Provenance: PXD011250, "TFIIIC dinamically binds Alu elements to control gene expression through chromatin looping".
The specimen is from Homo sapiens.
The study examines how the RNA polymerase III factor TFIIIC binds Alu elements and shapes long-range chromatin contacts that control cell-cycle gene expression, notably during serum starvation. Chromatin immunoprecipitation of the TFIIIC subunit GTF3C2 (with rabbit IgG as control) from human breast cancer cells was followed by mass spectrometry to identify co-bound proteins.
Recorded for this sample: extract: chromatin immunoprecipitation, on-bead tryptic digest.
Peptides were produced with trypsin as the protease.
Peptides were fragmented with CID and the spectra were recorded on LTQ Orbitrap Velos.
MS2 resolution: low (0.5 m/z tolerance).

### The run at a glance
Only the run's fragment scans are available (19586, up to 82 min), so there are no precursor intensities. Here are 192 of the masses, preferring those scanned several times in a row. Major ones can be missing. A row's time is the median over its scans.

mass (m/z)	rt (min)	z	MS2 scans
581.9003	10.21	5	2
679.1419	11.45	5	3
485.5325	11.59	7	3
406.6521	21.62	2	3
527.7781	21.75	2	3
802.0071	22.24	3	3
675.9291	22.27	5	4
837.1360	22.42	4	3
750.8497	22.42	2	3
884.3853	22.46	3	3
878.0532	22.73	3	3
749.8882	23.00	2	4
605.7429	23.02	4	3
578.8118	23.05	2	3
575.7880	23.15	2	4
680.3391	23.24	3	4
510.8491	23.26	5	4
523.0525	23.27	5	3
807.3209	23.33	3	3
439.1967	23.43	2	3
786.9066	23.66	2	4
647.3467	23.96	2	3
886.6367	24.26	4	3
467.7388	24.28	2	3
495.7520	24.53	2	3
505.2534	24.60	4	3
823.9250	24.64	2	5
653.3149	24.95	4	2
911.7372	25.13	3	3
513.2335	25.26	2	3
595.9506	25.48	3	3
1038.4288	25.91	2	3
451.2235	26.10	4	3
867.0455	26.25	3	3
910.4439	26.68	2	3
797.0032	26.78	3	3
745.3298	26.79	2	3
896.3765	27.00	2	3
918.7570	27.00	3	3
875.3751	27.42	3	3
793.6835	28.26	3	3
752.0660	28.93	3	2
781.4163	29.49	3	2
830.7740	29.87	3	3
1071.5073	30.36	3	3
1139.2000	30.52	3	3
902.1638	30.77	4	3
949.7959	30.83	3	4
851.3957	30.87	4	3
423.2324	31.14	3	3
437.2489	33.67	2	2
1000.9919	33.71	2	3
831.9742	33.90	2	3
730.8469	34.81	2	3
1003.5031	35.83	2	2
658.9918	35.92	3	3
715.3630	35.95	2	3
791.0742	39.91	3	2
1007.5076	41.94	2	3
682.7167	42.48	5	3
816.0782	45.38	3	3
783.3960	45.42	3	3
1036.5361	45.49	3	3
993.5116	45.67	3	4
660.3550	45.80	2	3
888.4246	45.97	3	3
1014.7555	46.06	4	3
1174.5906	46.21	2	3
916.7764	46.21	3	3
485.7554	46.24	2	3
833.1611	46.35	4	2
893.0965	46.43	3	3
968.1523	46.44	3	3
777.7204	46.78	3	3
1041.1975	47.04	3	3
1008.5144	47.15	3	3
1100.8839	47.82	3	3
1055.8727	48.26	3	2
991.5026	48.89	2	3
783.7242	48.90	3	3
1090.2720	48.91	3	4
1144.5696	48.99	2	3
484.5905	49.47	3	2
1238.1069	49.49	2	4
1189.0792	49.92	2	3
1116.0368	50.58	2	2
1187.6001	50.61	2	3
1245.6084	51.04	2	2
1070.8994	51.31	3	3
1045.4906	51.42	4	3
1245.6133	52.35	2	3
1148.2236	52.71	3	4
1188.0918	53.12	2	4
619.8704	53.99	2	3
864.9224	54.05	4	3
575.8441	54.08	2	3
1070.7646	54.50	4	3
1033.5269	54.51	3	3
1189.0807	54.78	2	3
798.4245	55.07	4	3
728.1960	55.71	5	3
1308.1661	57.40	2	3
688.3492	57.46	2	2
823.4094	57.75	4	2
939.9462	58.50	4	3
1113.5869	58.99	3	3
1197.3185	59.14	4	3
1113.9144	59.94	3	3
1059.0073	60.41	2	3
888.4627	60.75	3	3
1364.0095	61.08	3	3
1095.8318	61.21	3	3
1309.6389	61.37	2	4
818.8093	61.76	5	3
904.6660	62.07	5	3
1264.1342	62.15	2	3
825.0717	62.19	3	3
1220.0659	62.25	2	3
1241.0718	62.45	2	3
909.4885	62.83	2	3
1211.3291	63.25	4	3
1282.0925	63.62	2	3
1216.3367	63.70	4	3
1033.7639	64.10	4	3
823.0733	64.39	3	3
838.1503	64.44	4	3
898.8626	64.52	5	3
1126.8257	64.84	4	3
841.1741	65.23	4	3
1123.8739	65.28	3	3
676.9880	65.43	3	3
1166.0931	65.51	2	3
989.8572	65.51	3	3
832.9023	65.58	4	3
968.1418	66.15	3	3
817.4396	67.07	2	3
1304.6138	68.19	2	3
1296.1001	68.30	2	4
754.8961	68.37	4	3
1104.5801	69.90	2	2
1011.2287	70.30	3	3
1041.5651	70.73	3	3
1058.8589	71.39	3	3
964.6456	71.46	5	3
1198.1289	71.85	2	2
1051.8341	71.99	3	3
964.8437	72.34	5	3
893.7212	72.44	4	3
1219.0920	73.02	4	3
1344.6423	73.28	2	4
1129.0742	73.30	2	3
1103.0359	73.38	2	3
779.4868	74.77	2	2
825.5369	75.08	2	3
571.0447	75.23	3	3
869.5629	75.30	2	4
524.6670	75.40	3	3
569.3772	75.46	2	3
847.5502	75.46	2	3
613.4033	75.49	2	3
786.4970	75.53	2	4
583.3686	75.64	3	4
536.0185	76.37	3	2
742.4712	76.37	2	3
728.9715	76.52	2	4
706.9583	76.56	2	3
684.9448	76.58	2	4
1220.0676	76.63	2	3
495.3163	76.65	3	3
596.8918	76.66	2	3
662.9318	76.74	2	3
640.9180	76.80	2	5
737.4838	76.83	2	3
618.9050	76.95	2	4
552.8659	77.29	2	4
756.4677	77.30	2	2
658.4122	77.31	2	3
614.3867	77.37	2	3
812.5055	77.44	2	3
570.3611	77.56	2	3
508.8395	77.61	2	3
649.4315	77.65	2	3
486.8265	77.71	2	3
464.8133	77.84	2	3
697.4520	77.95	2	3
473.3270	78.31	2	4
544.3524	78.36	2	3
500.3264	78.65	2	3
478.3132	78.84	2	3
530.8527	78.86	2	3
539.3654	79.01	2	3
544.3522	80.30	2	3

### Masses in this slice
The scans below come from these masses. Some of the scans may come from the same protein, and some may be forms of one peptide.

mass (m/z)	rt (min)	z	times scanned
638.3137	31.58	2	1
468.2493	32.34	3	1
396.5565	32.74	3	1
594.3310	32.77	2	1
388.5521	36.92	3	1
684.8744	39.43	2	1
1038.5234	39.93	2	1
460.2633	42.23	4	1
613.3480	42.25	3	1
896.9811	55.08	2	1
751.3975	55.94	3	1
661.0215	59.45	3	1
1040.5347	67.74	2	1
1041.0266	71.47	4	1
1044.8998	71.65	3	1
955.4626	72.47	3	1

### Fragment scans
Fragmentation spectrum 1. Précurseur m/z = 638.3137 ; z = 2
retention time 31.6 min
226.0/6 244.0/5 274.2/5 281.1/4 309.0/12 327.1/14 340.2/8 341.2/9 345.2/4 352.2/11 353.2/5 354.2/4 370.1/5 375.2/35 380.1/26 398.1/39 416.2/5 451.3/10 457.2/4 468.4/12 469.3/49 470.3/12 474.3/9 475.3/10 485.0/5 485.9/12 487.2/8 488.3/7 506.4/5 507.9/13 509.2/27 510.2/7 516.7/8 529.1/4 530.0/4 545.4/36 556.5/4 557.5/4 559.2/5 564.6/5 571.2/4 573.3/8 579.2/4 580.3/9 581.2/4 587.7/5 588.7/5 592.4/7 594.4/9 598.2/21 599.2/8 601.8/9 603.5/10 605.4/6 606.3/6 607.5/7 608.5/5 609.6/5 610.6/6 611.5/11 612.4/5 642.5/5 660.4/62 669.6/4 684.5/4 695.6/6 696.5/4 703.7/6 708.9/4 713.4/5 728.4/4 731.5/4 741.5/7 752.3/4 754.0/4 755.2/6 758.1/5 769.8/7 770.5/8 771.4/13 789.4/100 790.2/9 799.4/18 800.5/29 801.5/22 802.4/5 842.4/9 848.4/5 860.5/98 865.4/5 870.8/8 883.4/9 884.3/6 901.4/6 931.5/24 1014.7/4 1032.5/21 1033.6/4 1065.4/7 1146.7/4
Ions assigned: 274.2 -> y2; 375.2 -> y3; 488.3 -> y4; 545.4 -> y5; 660.4 -> y6; 789.4 -> y7; 860.5 -> y8; 931.5 -> y9; 1032.5 -> y10; 1146.7 -> y11; 244.0 -> b2; 345.2 -> b3; 416.2 -> b4; 487.2 -> b5; 901.4 -> b9; 642.5 -> y6-H2O; 771.4 -> y7-H2O; 842.4 -> y8-H2O; 507.9 -> y10-H2O(2+); 226.0 -> b2-H2O; 327.1 -> b3-H2O; 398.1 -> b4-H2O; 469.3 -> b5-H2O; 598.2 -> b6-H2O; 883.4 -> b9-H2O; 790.2 -> y7 isotope; 1033.6 -> y10 isotope
Candidates, best first:
1) ENTAAEN(+0.98)GLTVR | high
Protein: General transcription factor 3C polypeptide 1 (GTF3C1, Q12789)

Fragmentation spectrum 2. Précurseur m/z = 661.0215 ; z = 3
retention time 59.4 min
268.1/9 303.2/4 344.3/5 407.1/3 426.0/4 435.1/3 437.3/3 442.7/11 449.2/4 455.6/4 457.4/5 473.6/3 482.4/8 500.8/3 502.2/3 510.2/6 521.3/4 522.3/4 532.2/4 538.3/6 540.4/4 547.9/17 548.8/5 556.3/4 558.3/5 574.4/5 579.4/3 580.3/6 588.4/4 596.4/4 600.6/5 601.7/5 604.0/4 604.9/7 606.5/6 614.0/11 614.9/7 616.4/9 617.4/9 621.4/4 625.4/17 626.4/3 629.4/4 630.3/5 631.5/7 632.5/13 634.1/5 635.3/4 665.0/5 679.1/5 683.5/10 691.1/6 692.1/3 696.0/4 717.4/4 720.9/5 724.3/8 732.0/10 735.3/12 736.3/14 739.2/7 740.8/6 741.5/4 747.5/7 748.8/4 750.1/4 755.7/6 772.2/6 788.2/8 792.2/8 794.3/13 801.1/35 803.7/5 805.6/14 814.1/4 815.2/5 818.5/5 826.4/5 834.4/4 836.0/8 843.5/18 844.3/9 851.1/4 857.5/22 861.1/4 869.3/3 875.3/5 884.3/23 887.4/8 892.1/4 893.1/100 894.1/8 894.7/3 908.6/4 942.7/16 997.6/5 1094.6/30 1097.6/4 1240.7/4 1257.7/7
Ions assigned: 616.4 -> y5; 442.7 -> y7(2+); 997.6 -> y8; 1094.6 -> y9; 547.9 -> y9(2+); 736.3 -> y12(2+); 801.1 -> y13(2+); 857.5 -> y14(2+); 893.1 -> y15(2+); 942.7 -> y16(2+); 268.1 -> b3; 510.2 -> b5; 625.4 -> b6; 724.3 -> b7; 887.4 -> b8; 1097.6 -> b10; 683.5 -> b12(2+); 626.4 -> b6 isotope
Candidates, best first:
1) PVALEDVYPIHMILENK | high
Protein: General transcription factor 3C polypeptide 1 (GTF3C1, Q12789)

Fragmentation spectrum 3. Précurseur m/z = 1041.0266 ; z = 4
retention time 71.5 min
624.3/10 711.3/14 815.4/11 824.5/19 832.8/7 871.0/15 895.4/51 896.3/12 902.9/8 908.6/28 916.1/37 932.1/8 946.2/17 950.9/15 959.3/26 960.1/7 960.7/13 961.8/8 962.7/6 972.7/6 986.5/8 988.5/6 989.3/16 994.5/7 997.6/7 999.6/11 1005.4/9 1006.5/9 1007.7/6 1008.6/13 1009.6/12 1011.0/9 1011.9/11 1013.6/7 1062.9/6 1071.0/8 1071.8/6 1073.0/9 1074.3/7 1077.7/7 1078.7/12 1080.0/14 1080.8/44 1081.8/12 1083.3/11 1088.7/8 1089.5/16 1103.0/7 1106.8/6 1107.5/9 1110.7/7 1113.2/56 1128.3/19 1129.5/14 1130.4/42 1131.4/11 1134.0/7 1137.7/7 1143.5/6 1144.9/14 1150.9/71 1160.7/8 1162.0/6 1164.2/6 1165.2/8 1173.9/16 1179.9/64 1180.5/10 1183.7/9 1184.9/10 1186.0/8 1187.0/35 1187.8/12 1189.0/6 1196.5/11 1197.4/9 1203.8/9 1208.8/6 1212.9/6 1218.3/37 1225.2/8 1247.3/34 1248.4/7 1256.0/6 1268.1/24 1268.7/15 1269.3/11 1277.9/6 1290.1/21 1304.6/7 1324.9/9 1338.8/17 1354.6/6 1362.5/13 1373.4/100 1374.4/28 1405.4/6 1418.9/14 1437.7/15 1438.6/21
Ions assigned: 624.3 -> y5; 711.3 -> y6; 824.5 -> y7; 895.4 -> y8; 1008.6 -> y9; 1196.5 -> y11; 1437.7 -> y13; 1373.4 -> y24(2+); 916.1 -> y24(3+); 1078.7 -> b18(2+); 1128.3 -> b19(2+); 1184.9 -> b20(2+); 1362.5 -> b23(2+); 1418.9 -> b24(2+); 1113.2 -> b29(3+); 1150.9 -> b30(3+); 1179.9 -> b31(3+); 1218.3 -> b32(3+); 1247.3 -> b33(3+); 896.3 -> y8 isotope; 1197.4 -> y11 isotope
Candidates, best first:
1) DQTRKEDELNSVDDIHFLVLQNLIQSTLALSDSQM(+15.99)K selected as M+1 | fairly high
Protein: General transcription factor 3C polypeptide 1 (GTF3C1, Q12789)

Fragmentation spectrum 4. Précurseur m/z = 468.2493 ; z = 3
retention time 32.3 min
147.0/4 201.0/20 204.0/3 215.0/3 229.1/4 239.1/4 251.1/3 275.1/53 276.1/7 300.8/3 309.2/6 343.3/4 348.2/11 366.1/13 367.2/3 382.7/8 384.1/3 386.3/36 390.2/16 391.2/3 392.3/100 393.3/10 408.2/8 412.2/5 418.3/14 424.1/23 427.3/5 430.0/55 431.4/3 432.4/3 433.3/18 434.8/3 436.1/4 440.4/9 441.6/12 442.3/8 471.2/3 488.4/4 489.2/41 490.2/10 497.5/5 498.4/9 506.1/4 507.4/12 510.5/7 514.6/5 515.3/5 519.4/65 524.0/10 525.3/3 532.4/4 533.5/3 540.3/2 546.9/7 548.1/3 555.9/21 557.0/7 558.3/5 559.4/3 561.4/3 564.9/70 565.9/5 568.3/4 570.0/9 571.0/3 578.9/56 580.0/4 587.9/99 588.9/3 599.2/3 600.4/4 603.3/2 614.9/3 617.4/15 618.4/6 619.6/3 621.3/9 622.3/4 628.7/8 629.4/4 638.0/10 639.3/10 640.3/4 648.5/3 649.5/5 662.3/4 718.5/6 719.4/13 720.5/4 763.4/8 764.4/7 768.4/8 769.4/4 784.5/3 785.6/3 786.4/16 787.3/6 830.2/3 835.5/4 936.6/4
Ions assigned: 204.0 -> y2; 275.1 -> y3; 390.2 -> y4; 489.2 -> y5; 617.4 -> y6; 382.7 -> y7(2+); 835.5 -> y8; 418.3 -> y8(2+); 936.6 -> y9; 519.4 -> y10(2+); 587.9 -> y11(2+); 392.3 -> y11(3+); 430.0 -> y12(3+); 229.1 -> b2; 366.1 -> b3; 568.3 -> b5; 639.3 -> b6; 786.4 -> b7; 507.4 -> b9(2+); 564.9 -> b10(2+); 578.9 -> y11-H2O(2+); 348.2 -> b3-H2O; 498.4 -> b9-H2O(2+); 555.9 -> b10-H2O(2+); 367.2 -> b3 isotope; 391.2 -> y4 isotope; 490.2 -> y5 isotope; 618.4 -> y6 isotope; 640.3 -> b6 isotope; 787.3 -> b7 isotope
Candidates, best first:
1) DLHTTAFKVDAGK | high
Protein: General transcription factor 3C polypeptide 1 (GTF3C1, Q12789)

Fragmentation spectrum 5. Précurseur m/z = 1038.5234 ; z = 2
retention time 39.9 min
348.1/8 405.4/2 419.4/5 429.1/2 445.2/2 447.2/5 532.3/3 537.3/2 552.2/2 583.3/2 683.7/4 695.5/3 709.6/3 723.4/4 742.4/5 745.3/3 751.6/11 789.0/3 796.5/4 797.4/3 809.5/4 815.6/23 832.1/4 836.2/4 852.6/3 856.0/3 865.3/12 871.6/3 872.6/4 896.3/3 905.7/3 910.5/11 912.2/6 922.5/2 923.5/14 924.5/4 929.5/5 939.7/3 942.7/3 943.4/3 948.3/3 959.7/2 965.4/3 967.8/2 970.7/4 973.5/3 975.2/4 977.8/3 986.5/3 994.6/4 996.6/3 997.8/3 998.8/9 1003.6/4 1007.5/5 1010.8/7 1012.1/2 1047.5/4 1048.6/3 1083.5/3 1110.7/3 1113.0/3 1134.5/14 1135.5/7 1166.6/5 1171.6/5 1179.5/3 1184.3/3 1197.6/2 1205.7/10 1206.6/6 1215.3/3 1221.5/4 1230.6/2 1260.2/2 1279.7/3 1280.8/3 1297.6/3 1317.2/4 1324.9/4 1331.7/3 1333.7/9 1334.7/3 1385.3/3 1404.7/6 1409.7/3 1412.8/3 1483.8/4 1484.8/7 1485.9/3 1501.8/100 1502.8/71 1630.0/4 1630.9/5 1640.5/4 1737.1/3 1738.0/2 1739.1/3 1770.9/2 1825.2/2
Ions assigned: 532.3 -> y4; 695.5 -> y5; 809.5 -> y6; 910.5 -> y7; 1047.5 -> y8; 1134.5 -> y9; 1205.7 -> y10; 1333.7 -> y11; 1404.7 -> y12; 1501.8 -> y13; 751.6 -> y13(2+); 815.6 -> y14(2+); 865.3 -> y15(2+); 929.5 -> y16(2+); 348.1 -> b3; 447.2 -> b4; 871.6 -> b8; 1166.6 -> b11; 1770.9 -> b16; 1483.8 -> y13-H2O; 1484.8 -> y13-NH3; 429.1 -> b4-H2O; 1048.6 -> y8 isotope; 1135.5 -> y9 isotope; 1206.6 -> y10 isotope; 1334.7 -> y11 isotope; 1485.9 -> y13-NH3 isotope; 1502.8 -> y13 isotope
Candidates, best first:
1) SMEVKPAQASHTNYLLMR | high
Protein: General transcription factor 3C polypeptide 1 (GTF3C1, Q12789)

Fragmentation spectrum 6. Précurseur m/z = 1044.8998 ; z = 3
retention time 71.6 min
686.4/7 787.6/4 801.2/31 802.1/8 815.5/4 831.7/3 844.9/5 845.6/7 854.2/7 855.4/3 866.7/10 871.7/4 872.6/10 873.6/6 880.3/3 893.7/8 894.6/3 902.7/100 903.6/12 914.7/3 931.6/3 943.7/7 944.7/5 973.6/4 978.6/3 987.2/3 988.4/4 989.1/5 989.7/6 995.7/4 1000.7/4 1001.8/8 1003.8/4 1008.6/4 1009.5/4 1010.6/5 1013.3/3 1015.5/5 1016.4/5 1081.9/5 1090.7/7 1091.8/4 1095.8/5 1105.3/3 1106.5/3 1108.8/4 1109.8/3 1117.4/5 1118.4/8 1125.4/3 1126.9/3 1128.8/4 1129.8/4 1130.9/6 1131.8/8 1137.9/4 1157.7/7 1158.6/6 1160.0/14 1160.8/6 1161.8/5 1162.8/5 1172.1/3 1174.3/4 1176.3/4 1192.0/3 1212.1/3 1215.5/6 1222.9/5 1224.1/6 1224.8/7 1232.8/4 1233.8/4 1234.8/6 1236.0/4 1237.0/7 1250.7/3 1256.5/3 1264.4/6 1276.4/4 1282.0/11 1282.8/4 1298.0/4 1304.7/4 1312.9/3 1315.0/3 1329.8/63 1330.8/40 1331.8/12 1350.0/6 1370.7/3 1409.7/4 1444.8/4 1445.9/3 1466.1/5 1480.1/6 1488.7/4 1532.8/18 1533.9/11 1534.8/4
Ions assigned: 872.6 -> y7; 943.7 -> y8; 1090.7 -> y9; 1232.8 -> y11; 1329.8 -> y12; 1444.8 -> y13; 801.2 -> y14(2+); 1160.0 -> y21(2+); 1282.0 -> y23(2+); 686.4 -> b6; 815.5 -> b7; 973.6 -> b9; 1157.7 -> b11; 1304.7 -> b12; 1532.8 -> b14; 902.7 -> b16(2+); 893.7 -> b16-H2O(2+); 873.6 -> y7 isotope; 944.7 -> y8 isotope; 1091.8 -> y9 isotope; 1158.6 -> b11 isotope; 1330.8 -> y12 isotope; 1445.9 -> y13 isotope; 1533.9 -> b14 isotope
Candidates, best first:
1) ISTLRDETGAIFIDRDPAAFAPILNFLR | high
Protein: BTB/POZ domain-containing protein KCTD3 (KCTD3, Q9Y597)

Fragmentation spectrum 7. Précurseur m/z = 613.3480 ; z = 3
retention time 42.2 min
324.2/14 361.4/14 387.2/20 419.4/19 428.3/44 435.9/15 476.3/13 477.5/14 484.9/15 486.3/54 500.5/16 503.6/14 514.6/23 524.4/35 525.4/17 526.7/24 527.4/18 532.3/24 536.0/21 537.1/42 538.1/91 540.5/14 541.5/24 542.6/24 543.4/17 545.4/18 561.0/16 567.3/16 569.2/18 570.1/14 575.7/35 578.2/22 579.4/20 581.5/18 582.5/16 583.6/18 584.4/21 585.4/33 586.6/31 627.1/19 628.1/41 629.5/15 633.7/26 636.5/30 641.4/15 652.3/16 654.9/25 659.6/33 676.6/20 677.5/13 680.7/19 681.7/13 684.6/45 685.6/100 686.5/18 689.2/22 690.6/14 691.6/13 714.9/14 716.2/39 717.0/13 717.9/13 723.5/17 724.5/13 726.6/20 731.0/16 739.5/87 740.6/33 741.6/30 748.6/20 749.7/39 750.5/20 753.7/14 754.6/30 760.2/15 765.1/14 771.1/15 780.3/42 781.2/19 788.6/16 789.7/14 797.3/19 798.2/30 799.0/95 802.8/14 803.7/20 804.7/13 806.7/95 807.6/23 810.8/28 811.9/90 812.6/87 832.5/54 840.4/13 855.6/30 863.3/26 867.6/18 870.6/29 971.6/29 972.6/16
Ions assigned: 387.2 -> y3; 524.4 -> y4; 739.5 -> y6; 870.6 -> y7; 971.6 -> y8; 486.3 -> y8(2+); 628.1 -> y11(2+); 685.6 -> y12(2+); 749.7 -> y13(2+); 806.7 -> y14(2+); 538.1 -> y14(3+); 863.3 -> y15(2+); 575.7 -> y15(3+); 584.4 -> b5; 641.4 -> b6; 754.6 -> b7; 867.6 -> b8; 832.5 -> b15(2+); 484.9 -> b9(2+) or b13(3+); 740.6 -> y6 isotope; 972.6 -> y8 isotope
Candidates, best first:
1) ILNKN(+0.98)GLITMQSHVIR | fairly high
Protein: General transcription factor 3C polypeptide 1 (GTF3C1, Q12789)

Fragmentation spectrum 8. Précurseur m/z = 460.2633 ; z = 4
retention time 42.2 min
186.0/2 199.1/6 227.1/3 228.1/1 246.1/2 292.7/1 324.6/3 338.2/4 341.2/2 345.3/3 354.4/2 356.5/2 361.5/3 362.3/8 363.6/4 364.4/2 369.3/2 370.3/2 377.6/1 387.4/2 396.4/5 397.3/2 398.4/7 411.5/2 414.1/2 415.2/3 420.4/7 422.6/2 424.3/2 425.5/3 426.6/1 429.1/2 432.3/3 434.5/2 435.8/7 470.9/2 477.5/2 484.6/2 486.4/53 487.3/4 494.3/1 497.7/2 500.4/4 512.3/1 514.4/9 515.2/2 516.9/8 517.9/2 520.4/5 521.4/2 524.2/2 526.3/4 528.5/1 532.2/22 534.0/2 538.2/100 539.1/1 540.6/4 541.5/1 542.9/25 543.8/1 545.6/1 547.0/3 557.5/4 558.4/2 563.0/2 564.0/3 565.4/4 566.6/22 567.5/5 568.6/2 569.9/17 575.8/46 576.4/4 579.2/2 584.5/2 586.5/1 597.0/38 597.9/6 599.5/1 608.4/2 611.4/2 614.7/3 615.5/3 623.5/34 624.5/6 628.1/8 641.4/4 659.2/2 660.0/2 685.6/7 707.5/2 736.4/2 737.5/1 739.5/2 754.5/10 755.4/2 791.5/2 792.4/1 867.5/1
The same neutral mass as scan 7, in a different charge state and at about the same time. Shared peaks include scan 7's b5, b6, b7, y3, y8(2+), y11(2+), y14(3+) and y15(3+).
Ions assigned: 387.4 -> y3; 611.4 -> y5; 486.4 -> y8(2+); 542.9 -> y9(2+); 628.1 -> y11(2+); 538.2 -> y14(3+); 575.8 -> y15(3+); 227.1 -> b2; 584.5 -> b5; 641.4 -> b6; 754.5 -> b7; 569.9 -> y15-H2O(3+); 755.4 -> b7 isotope
Candidates, best first:
1) ILNKN(+0.98)GLITMQSHVIR | fairly high
Protein: General transcription factor 3C polypeptide 1 (GTF3C1, Q12789)

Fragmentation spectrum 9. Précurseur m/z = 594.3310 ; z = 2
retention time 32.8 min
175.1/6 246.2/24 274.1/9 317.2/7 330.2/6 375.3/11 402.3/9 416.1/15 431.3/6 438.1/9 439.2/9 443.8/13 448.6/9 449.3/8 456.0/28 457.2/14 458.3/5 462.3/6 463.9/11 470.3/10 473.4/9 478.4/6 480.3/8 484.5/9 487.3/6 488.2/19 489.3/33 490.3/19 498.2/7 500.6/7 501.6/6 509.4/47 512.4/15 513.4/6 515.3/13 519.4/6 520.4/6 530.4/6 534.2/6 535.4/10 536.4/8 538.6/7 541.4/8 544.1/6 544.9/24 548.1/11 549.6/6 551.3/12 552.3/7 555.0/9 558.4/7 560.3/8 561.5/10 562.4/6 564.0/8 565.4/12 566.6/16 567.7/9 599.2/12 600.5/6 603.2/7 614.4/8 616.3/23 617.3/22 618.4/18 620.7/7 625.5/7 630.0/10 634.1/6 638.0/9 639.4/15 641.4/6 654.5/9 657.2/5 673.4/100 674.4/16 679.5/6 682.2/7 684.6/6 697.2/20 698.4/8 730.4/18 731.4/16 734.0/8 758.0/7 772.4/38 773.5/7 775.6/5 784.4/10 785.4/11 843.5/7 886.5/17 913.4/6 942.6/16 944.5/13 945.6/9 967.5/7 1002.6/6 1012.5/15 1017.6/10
Ions assigned: 175.1 -> y1; 246.2 -> y2; 375.3 -> y3; 488.2 -> y4; 616.3 -> y5; 673.4 -> y6; 772.4 -> y7; 886.5 -> y8; 443.8 -> y8(2+); 1017.6 -> y9; 509.4 -> y9(2+); 544.9 -> y10(2+); 416.1 -> b4; 515.3 -> b5; 942.6 -> b9; 470.3 -> y4-H2O; 498.2 -> b5-NH3; 274.1 -> a3; 487.3 -> a5; 674.4 -> y6 isotope; 773.5 -> y7 isotope
Candidates, best first:
1) VAMNVGKLEAR | high
Protein: General transcription factor 3C polypeptide 1 (GTF3C1, Q12789)

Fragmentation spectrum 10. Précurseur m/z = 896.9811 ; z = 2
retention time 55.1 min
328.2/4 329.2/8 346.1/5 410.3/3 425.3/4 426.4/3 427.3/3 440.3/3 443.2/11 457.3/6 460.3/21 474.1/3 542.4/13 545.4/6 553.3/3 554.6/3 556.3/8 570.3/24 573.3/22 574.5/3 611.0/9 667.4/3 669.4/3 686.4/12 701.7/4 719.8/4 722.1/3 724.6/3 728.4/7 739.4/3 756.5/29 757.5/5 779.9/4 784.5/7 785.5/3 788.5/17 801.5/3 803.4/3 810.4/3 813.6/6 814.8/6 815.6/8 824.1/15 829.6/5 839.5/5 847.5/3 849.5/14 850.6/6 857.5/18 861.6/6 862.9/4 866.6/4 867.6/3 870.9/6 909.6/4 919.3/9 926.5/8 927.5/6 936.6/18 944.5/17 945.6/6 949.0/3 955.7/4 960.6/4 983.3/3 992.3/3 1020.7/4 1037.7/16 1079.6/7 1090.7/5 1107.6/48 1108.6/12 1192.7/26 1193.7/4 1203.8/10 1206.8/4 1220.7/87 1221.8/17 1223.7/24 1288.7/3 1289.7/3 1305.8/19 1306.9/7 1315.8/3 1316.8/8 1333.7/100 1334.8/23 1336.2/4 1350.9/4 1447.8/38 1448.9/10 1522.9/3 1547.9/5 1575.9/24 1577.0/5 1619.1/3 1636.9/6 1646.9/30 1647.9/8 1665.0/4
Ions assigned: 346.1 -> y3; 460.3 -> y4; 573.3 -> y5; 686.4 -> y6; 849.5 -> y7; 425.3 -> y7(2+); 936.6 -> y8; 1037.7 -> y9; 1223.7 -> y10; 1522.9 -> y12; 1636.9 -> y13; 457.3 -> b3; 570.3 -> b4; 756.5 -> b5; 857.5 -> b6; 944.5 -> b7; 1107.6 -> b8; 1220.7 -> b9; 611.0 -> b9(2+); 1333.7 -> b10; 1447.8 -> b11; 1575.9 -> b12; 788.5 -> b12(2+); 1646.9 -> b13; 824.1 -> b13(2+); 328.2 -> y3-H2O; 329.2 -> y3-NH3; 443.2 -> y4-NH3; 556.3 -> y5-NH3; 440.3 -> b3-NH3; 553.3 -> b4-NH3; 739.4 -> b5-NH3; 839.5 -> b6-H2O; 926.5 -> b7-H2O; 1315.8 -> b10-H2O; 1316.8 -> b10-NH3; 542.4 -> a4; 728.4 -> a5; 829.6 -> a6; 1079.6 -> a8; 1192.7 -> a9; 1547.9 -> a12; 574.5 -> y5 isotope; 757.5 -> b5 isotope; 850.6 -> y7 isotope; 945.6 -> b7 isotope; 1108.6 -> b8 isotope; 1221.8 -> b9 isotope; 1334.8 -> b10 isotope; 1448.9 -> b11 isotope; 1577.0 -> b12 isotope; 1647.9 -> b13 isotope
Candidates, best first:
1) RNWIWTSYIINQAK | high
Protein: General transcription factor 3C polypeptide 1 (GTF3C1, Q12789)

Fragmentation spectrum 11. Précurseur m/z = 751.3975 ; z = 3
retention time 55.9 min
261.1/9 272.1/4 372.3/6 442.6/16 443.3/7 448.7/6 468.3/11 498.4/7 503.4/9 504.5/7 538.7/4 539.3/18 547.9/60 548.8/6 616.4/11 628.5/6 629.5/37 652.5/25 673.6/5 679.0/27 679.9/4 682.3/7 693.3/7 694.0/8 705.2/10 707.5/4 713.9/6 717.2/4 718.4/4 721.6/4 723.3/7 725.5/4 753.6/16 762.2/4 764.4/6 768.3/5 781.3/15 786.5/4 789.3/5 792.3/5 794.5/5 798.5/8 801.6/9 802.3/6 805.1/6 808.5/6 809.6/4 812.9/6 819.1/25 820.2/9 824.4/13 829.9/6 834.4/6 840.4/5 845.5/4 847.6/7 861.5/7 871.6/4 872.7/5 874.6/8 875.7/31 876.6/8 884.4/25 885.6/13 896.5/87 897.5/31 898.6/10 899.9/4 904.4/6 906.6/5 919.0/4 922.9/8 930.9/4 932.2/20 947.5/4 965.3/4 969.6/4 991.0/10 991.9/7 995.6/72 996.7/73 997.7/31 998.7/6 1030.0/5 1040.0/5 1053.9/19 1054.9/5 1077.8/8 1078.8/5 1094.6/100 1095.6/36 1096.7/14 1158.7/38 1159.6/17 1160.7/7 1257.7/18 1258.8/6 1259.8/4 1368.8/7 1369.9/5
Compared with scan 2, the neutral mass is about 271.13 Da heavier. Shared peaks include that scan's y5, y9 and y9(2+). Shifted by that mass: that scan's b3 to 539.3 (b5 here), b6 to 896.5 (b8 here), b7 to 995.6 (b9 here), b8 to 1158.7 (b10 here), b10 to 1368.8 (b12 here).
Ions assigned: 261.1 -> y2; 503.4 -> y4; 616.4 -> y5; 884.4 -> y7; 1094.6 -> y9; 547.9 -> y9(2+); 1257.7 -> y10; 629.5 -> y10(2+); 679.0 -> y11(2+); 991.0 -> y17(2+); 272.1 -> b2; 468.3 -> b4; 539.3 -> b5; 652.5 -> b6; 896.5 -> b8; 995.6 -> b9; 498.4 -> b9(2+); 1158.7 -> b10; 628.5 -> b11(2+); 1368.8 -> b12; 753.6 -> b13(2+); 819.1 -> b14(2+); 875.7 -> b15(2+); 932.2 -> b16(2+); 996.7 -> b17(2+); 1053.9 -> b18(2+); 372.3 -> y3-H2O; 885.6 -> y7 isotope; 897.5 -> b8 isotope; 1095.6 -> y9 isotope; 1159.6 -> b10 isotope; 1258.8 -> y10 isotope; 1369.9 -> b12 isotope
Candidates, best first:
1) RDPVALEDVYPIHMILENK | high
Protein: General transcription factor 3C polypeptide 1 (GTF3C1, Q12789)

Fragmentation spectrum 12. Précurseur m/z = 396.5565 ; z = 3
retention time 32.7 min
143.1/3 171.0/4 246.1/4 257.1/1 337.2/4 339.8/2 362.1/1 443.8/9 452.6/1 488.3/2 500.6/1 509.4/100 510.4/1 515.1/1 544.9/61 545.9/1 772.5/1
Same neutral mass as scan 9, in a different charge state and at about the same time. Shared peaks include scan 9's y2, y7, y8(2+), y9(2+) and y10(2+).
Ions assigned: 246.1 -> y2; 337.2 -> y6(2+); 772.5 -> y7; 443.8 -> y8(2+); 509.4 -> y9(2+); 544.9 -> y10(2+); 171.0 -> b2; 143.1 -> a2
Candidates, best first:
1) VAMNVGKLEAR | high
Protein: General transcription factor 3C polypeptide 1 (GTF3C1, Q12789)

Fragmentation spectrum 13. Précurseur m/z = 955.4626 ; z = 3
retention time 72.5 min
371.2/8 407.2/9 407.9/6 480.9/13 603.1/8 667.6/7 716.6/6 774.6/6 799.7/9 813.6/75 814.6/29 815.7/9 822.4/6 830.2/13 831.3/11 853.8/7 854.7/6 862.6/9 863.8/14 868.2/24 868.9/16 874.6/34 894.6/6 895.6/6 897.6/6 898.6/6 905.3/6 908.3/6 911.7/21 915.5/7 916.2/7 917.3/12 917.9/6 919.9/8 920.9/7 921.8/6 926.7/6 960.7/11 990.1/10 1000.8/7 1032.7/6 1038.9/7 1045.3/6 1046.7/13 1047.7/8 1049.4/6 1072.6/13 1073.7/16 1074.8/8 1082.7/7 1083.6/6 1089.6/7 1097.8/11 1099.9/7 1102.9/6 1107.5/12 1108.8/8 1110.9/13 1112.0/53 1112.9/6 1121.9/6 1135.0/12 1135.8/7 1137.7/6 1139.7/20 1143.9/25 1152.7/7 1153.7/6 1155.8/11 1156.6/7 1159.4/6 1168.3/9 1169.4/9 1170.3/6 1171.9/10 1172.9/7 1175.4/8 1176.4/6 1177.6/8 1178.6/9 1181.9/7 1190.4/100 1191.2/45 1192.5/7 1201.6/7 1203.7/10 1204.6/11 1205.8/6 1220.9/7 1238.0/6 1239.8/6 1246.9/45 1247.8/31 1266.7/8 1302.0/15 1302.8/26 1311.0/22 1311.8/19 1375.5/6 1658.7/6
Ions assigned: 716.6 -> y7; 813.6 -> y8; 960.7 -> y9; 480.9 -> y9(2+); 1073.7 -> y10; 1204.6 -> y11; 799.7 -> y14(2+); 863.8 -> y15(2+); 371.2 -> b3; 1203.7 -> b22(2+); 1139.7 -> y21(2+) or b11; 1302.8 -> y12-NH3 or y24-H2O(2+); 814.6 -> y8 isotope; 1074.8 -> y10 isotope; 1205.8 -> y11 isotope
Candidates, best first:
1) IEQLCSGAAYCQFMDMLFPGSIALKK | fairly high
Protein: Microtubule-associated protein RP/EB family member 1 (MAPRE1, Q15691)

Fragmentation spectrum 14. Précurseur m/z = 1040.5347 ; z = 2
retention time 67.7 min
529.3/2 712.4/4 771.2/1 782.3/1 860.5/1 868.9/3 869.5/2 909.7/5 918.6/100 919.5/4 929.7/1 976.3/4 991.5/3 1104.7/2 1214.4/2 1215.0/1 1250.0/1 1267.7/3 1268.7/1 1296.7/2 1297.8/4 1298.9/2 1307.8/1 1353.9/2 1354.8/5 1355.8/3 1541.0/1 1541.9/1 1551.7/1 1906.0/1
Ions assigned: 529.3 -> y4; 991.5 -> y8; 1104.7 -> y9; 1267.7 -> y10; 712.4 -> y11(2+); 868.9 -> y14(2+); 918.6 -> y15(2+); 1551.7 -> b13; 1906.0 -> b16; 909.7 -> y15-H2O(2+); 1268.7 -> y10 isotope
Candidates, best first:
1) EDVPSERYLGYLEQLLR | high
Protein: Alpha-S1-casein (CSN1S1, P02662, Bos taurus), a common contaminant

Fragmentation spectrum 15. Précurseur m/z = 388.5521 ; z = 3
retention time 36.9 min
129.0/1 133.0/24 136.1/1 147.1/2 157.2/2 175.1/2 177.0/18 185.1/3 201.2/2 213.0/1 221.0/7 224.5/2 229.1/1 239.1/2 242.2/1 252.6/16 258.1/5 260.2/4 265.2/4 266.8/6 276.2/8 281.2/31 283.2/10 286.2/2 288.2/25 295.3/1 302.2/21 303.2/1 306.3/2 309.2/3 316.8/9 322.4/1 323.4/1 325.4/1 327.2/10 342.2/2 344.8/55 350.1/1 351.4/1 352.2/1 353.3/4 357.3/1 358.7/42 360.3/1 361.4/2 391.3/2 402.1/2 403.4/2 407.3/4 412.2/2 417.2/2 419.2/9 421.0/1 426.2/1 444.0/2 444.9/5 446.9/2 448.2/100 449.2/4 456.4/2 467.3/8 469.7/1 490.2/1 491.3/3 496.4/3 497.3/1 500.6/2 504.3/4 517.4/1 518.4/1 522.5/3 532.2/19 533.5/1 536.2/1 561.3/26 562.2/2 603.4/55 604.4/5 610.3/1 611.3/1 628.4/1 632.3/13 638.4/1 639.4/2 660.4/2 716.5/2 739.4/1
Ions assigned: 147.1 -> y1; 276.2 -> y2; 448.2 -> y4; 561.3 -> y5; 281.2 -> y5(2+); 632.3 -> y6; 316.8 -> y6(2+); 419.2 -> b3; 532.2 -> b4; 266.8 -> b4(2+); 603.4 -> b5; 716.5 -> b6; 358.7 -> b6(2+); 444.9 -> b8(2+); 258.1 -> y2-H2O; 504.3 -> a4; 302.2 -> b2-H2O or b5(2+); 449.2 -> y4 isotope; 562.2 -> y5 isotope; 604.4 -> b5 isotope
Candidates, best first:
1) YRVLAIGDEK | high
Protein: General transcription factor 3C polypeptide 1 (GTF3C1, Q12789)

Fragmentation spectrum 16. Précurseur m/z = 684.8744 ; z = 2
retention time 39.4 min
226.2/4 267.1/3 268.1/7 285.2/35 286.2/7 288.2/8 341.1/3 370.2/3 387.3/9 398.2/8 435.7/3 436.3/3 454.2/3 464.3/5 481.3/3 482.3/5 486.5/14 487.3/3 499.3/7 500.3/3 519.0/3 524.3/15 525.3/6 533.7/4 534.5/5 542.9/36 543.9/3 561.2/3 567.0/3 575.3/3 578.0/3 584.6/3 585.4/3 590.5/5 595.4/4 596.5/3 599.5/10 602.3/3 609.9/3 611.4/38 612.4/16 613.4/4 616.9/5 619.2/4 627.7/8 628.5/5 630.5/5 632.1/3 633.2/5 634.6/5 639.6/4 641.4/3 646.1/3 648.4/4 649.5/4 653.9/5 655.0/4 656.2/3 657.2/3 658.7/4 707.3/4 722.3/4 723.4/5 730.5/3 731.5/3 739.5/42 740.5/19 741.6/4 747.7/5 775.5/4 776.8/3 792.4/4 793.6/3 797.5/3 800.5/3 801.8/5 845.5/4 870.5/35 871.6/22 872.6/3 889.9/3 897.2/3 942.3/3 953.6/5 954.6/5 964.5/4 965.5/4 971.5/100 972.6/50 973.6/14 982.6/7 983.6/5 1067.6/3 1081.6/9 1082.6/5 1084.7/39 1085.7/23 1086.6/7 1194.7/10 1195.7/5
Relative to scan 7, this peptide measures about 469.29 Da lighter. Recurring here: that scan's y3, y4, y6, y7, y8 and y8(2+). Moved by the same mass: that scan's b7 to 285.2 (b3 here), b8 to 398.2 (b4 here).
Ions assigned: 288.2 -> y2; 387.3 -> y3; 524.3 -> y4; 611.4 -> y5; 739.5 -> y6; 870.5 -> y7; 971.5 -> y8; 486.5 -> y8(2+); 1084.7 -> y9; 542.9 -> y9(2+); 599.5 -> y10(2+); 285.2 -> b3; 398.2 -> b4; 499.3 -> b5; 845.5 -> b8; 982.6 -> b9; 1081.6 -> b10; 1194.7 -> b11; 953.6 -> y8-H2O; 267.1 -> b3-H2O; 268.1 -> b3-NH3; 481.3 -> b5-H2O; 482.3 -> b5-NH3; 964.5 -> b9-H2O; 965.5 -> b9-NH3; 500.3 -> b5 isotope; 525.3 -> y4 isotope; 612.4 -> y5 isotope; 740.5 -> y6 isotope; 871.6 -> y7 isotope; 972.6 -> y8 isotope; 983.6 -> b9 isotope; 1082.6 -> b10 isotope; 1085.7 -> y9 isotope; 1195.7 -> b11 isotope
Candidates, best first:
1) NGLITMQSHVIR | high
Protein: General transcription factor 3C polypeptide 1 (GTF3C1, Q12789)

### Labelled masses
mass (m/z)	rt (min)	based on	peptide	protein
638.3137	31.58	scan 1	ENTAAEN(+0.98)GLTVR	GTF3C1
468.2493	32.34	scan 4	DLHTTAFKVDAGK	GTF3C1
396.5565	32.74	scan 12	VAMNVGKLEAR	GTF3C1
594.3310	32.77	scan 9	VAMNVGKLEAR	GTF3C1
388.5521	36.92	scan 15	YRVLAIGDEK	GTF3C1
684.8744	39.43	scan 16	NGLITMQSHVIR	GTF3C1
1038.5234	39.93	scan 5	SMEVKPAQASHTNYLLMR	GTF3C1
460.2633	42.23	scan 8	ILNKN(+0.98)GLITMQSHVIR	GTF3C1
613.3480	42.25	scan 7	ILNKN(+0.98)GLITMQSHVIR	GTF3C1
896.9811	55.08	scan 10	RNWIWTSYIINQAK	GTF3C1
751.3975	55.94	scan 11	RDPVALEDVYPIHMILENK	GTF3C1
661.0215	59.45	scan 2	PVALEDVYPIHMILENK	GTF3C1
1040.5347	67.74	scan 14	EDVPSERYLGYLEQLLR	CSN1S1 of Bos taurus, a contaminant
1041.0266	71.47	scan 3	DQTRKEDELNSVDDIHFLVLQNLIQSTLALSDSQM(+15.99)K selected as M+1	GTF3C1
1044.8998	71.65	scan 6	ISTLRDETGAIFIDRDPAAFAPILNFLR	KCTD3
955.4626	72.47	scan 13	IEQLCSGAAYCQFMDMLFPGSIALKK	MAPRE1

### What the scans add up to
- Scans 1, 2, 3, 4, 5, 7, 8, 9, 10, 11, 12, 15 and 16: 11 peptides of General transcription factor 3C polypeptide 1 (GTF3C1, Q12789). These scans cover residues 89-107, 196-208, 215-230, 391-401, 1129-1142, 1144-1155, 1400-1445 and 1632-1649 of its 2109 residues.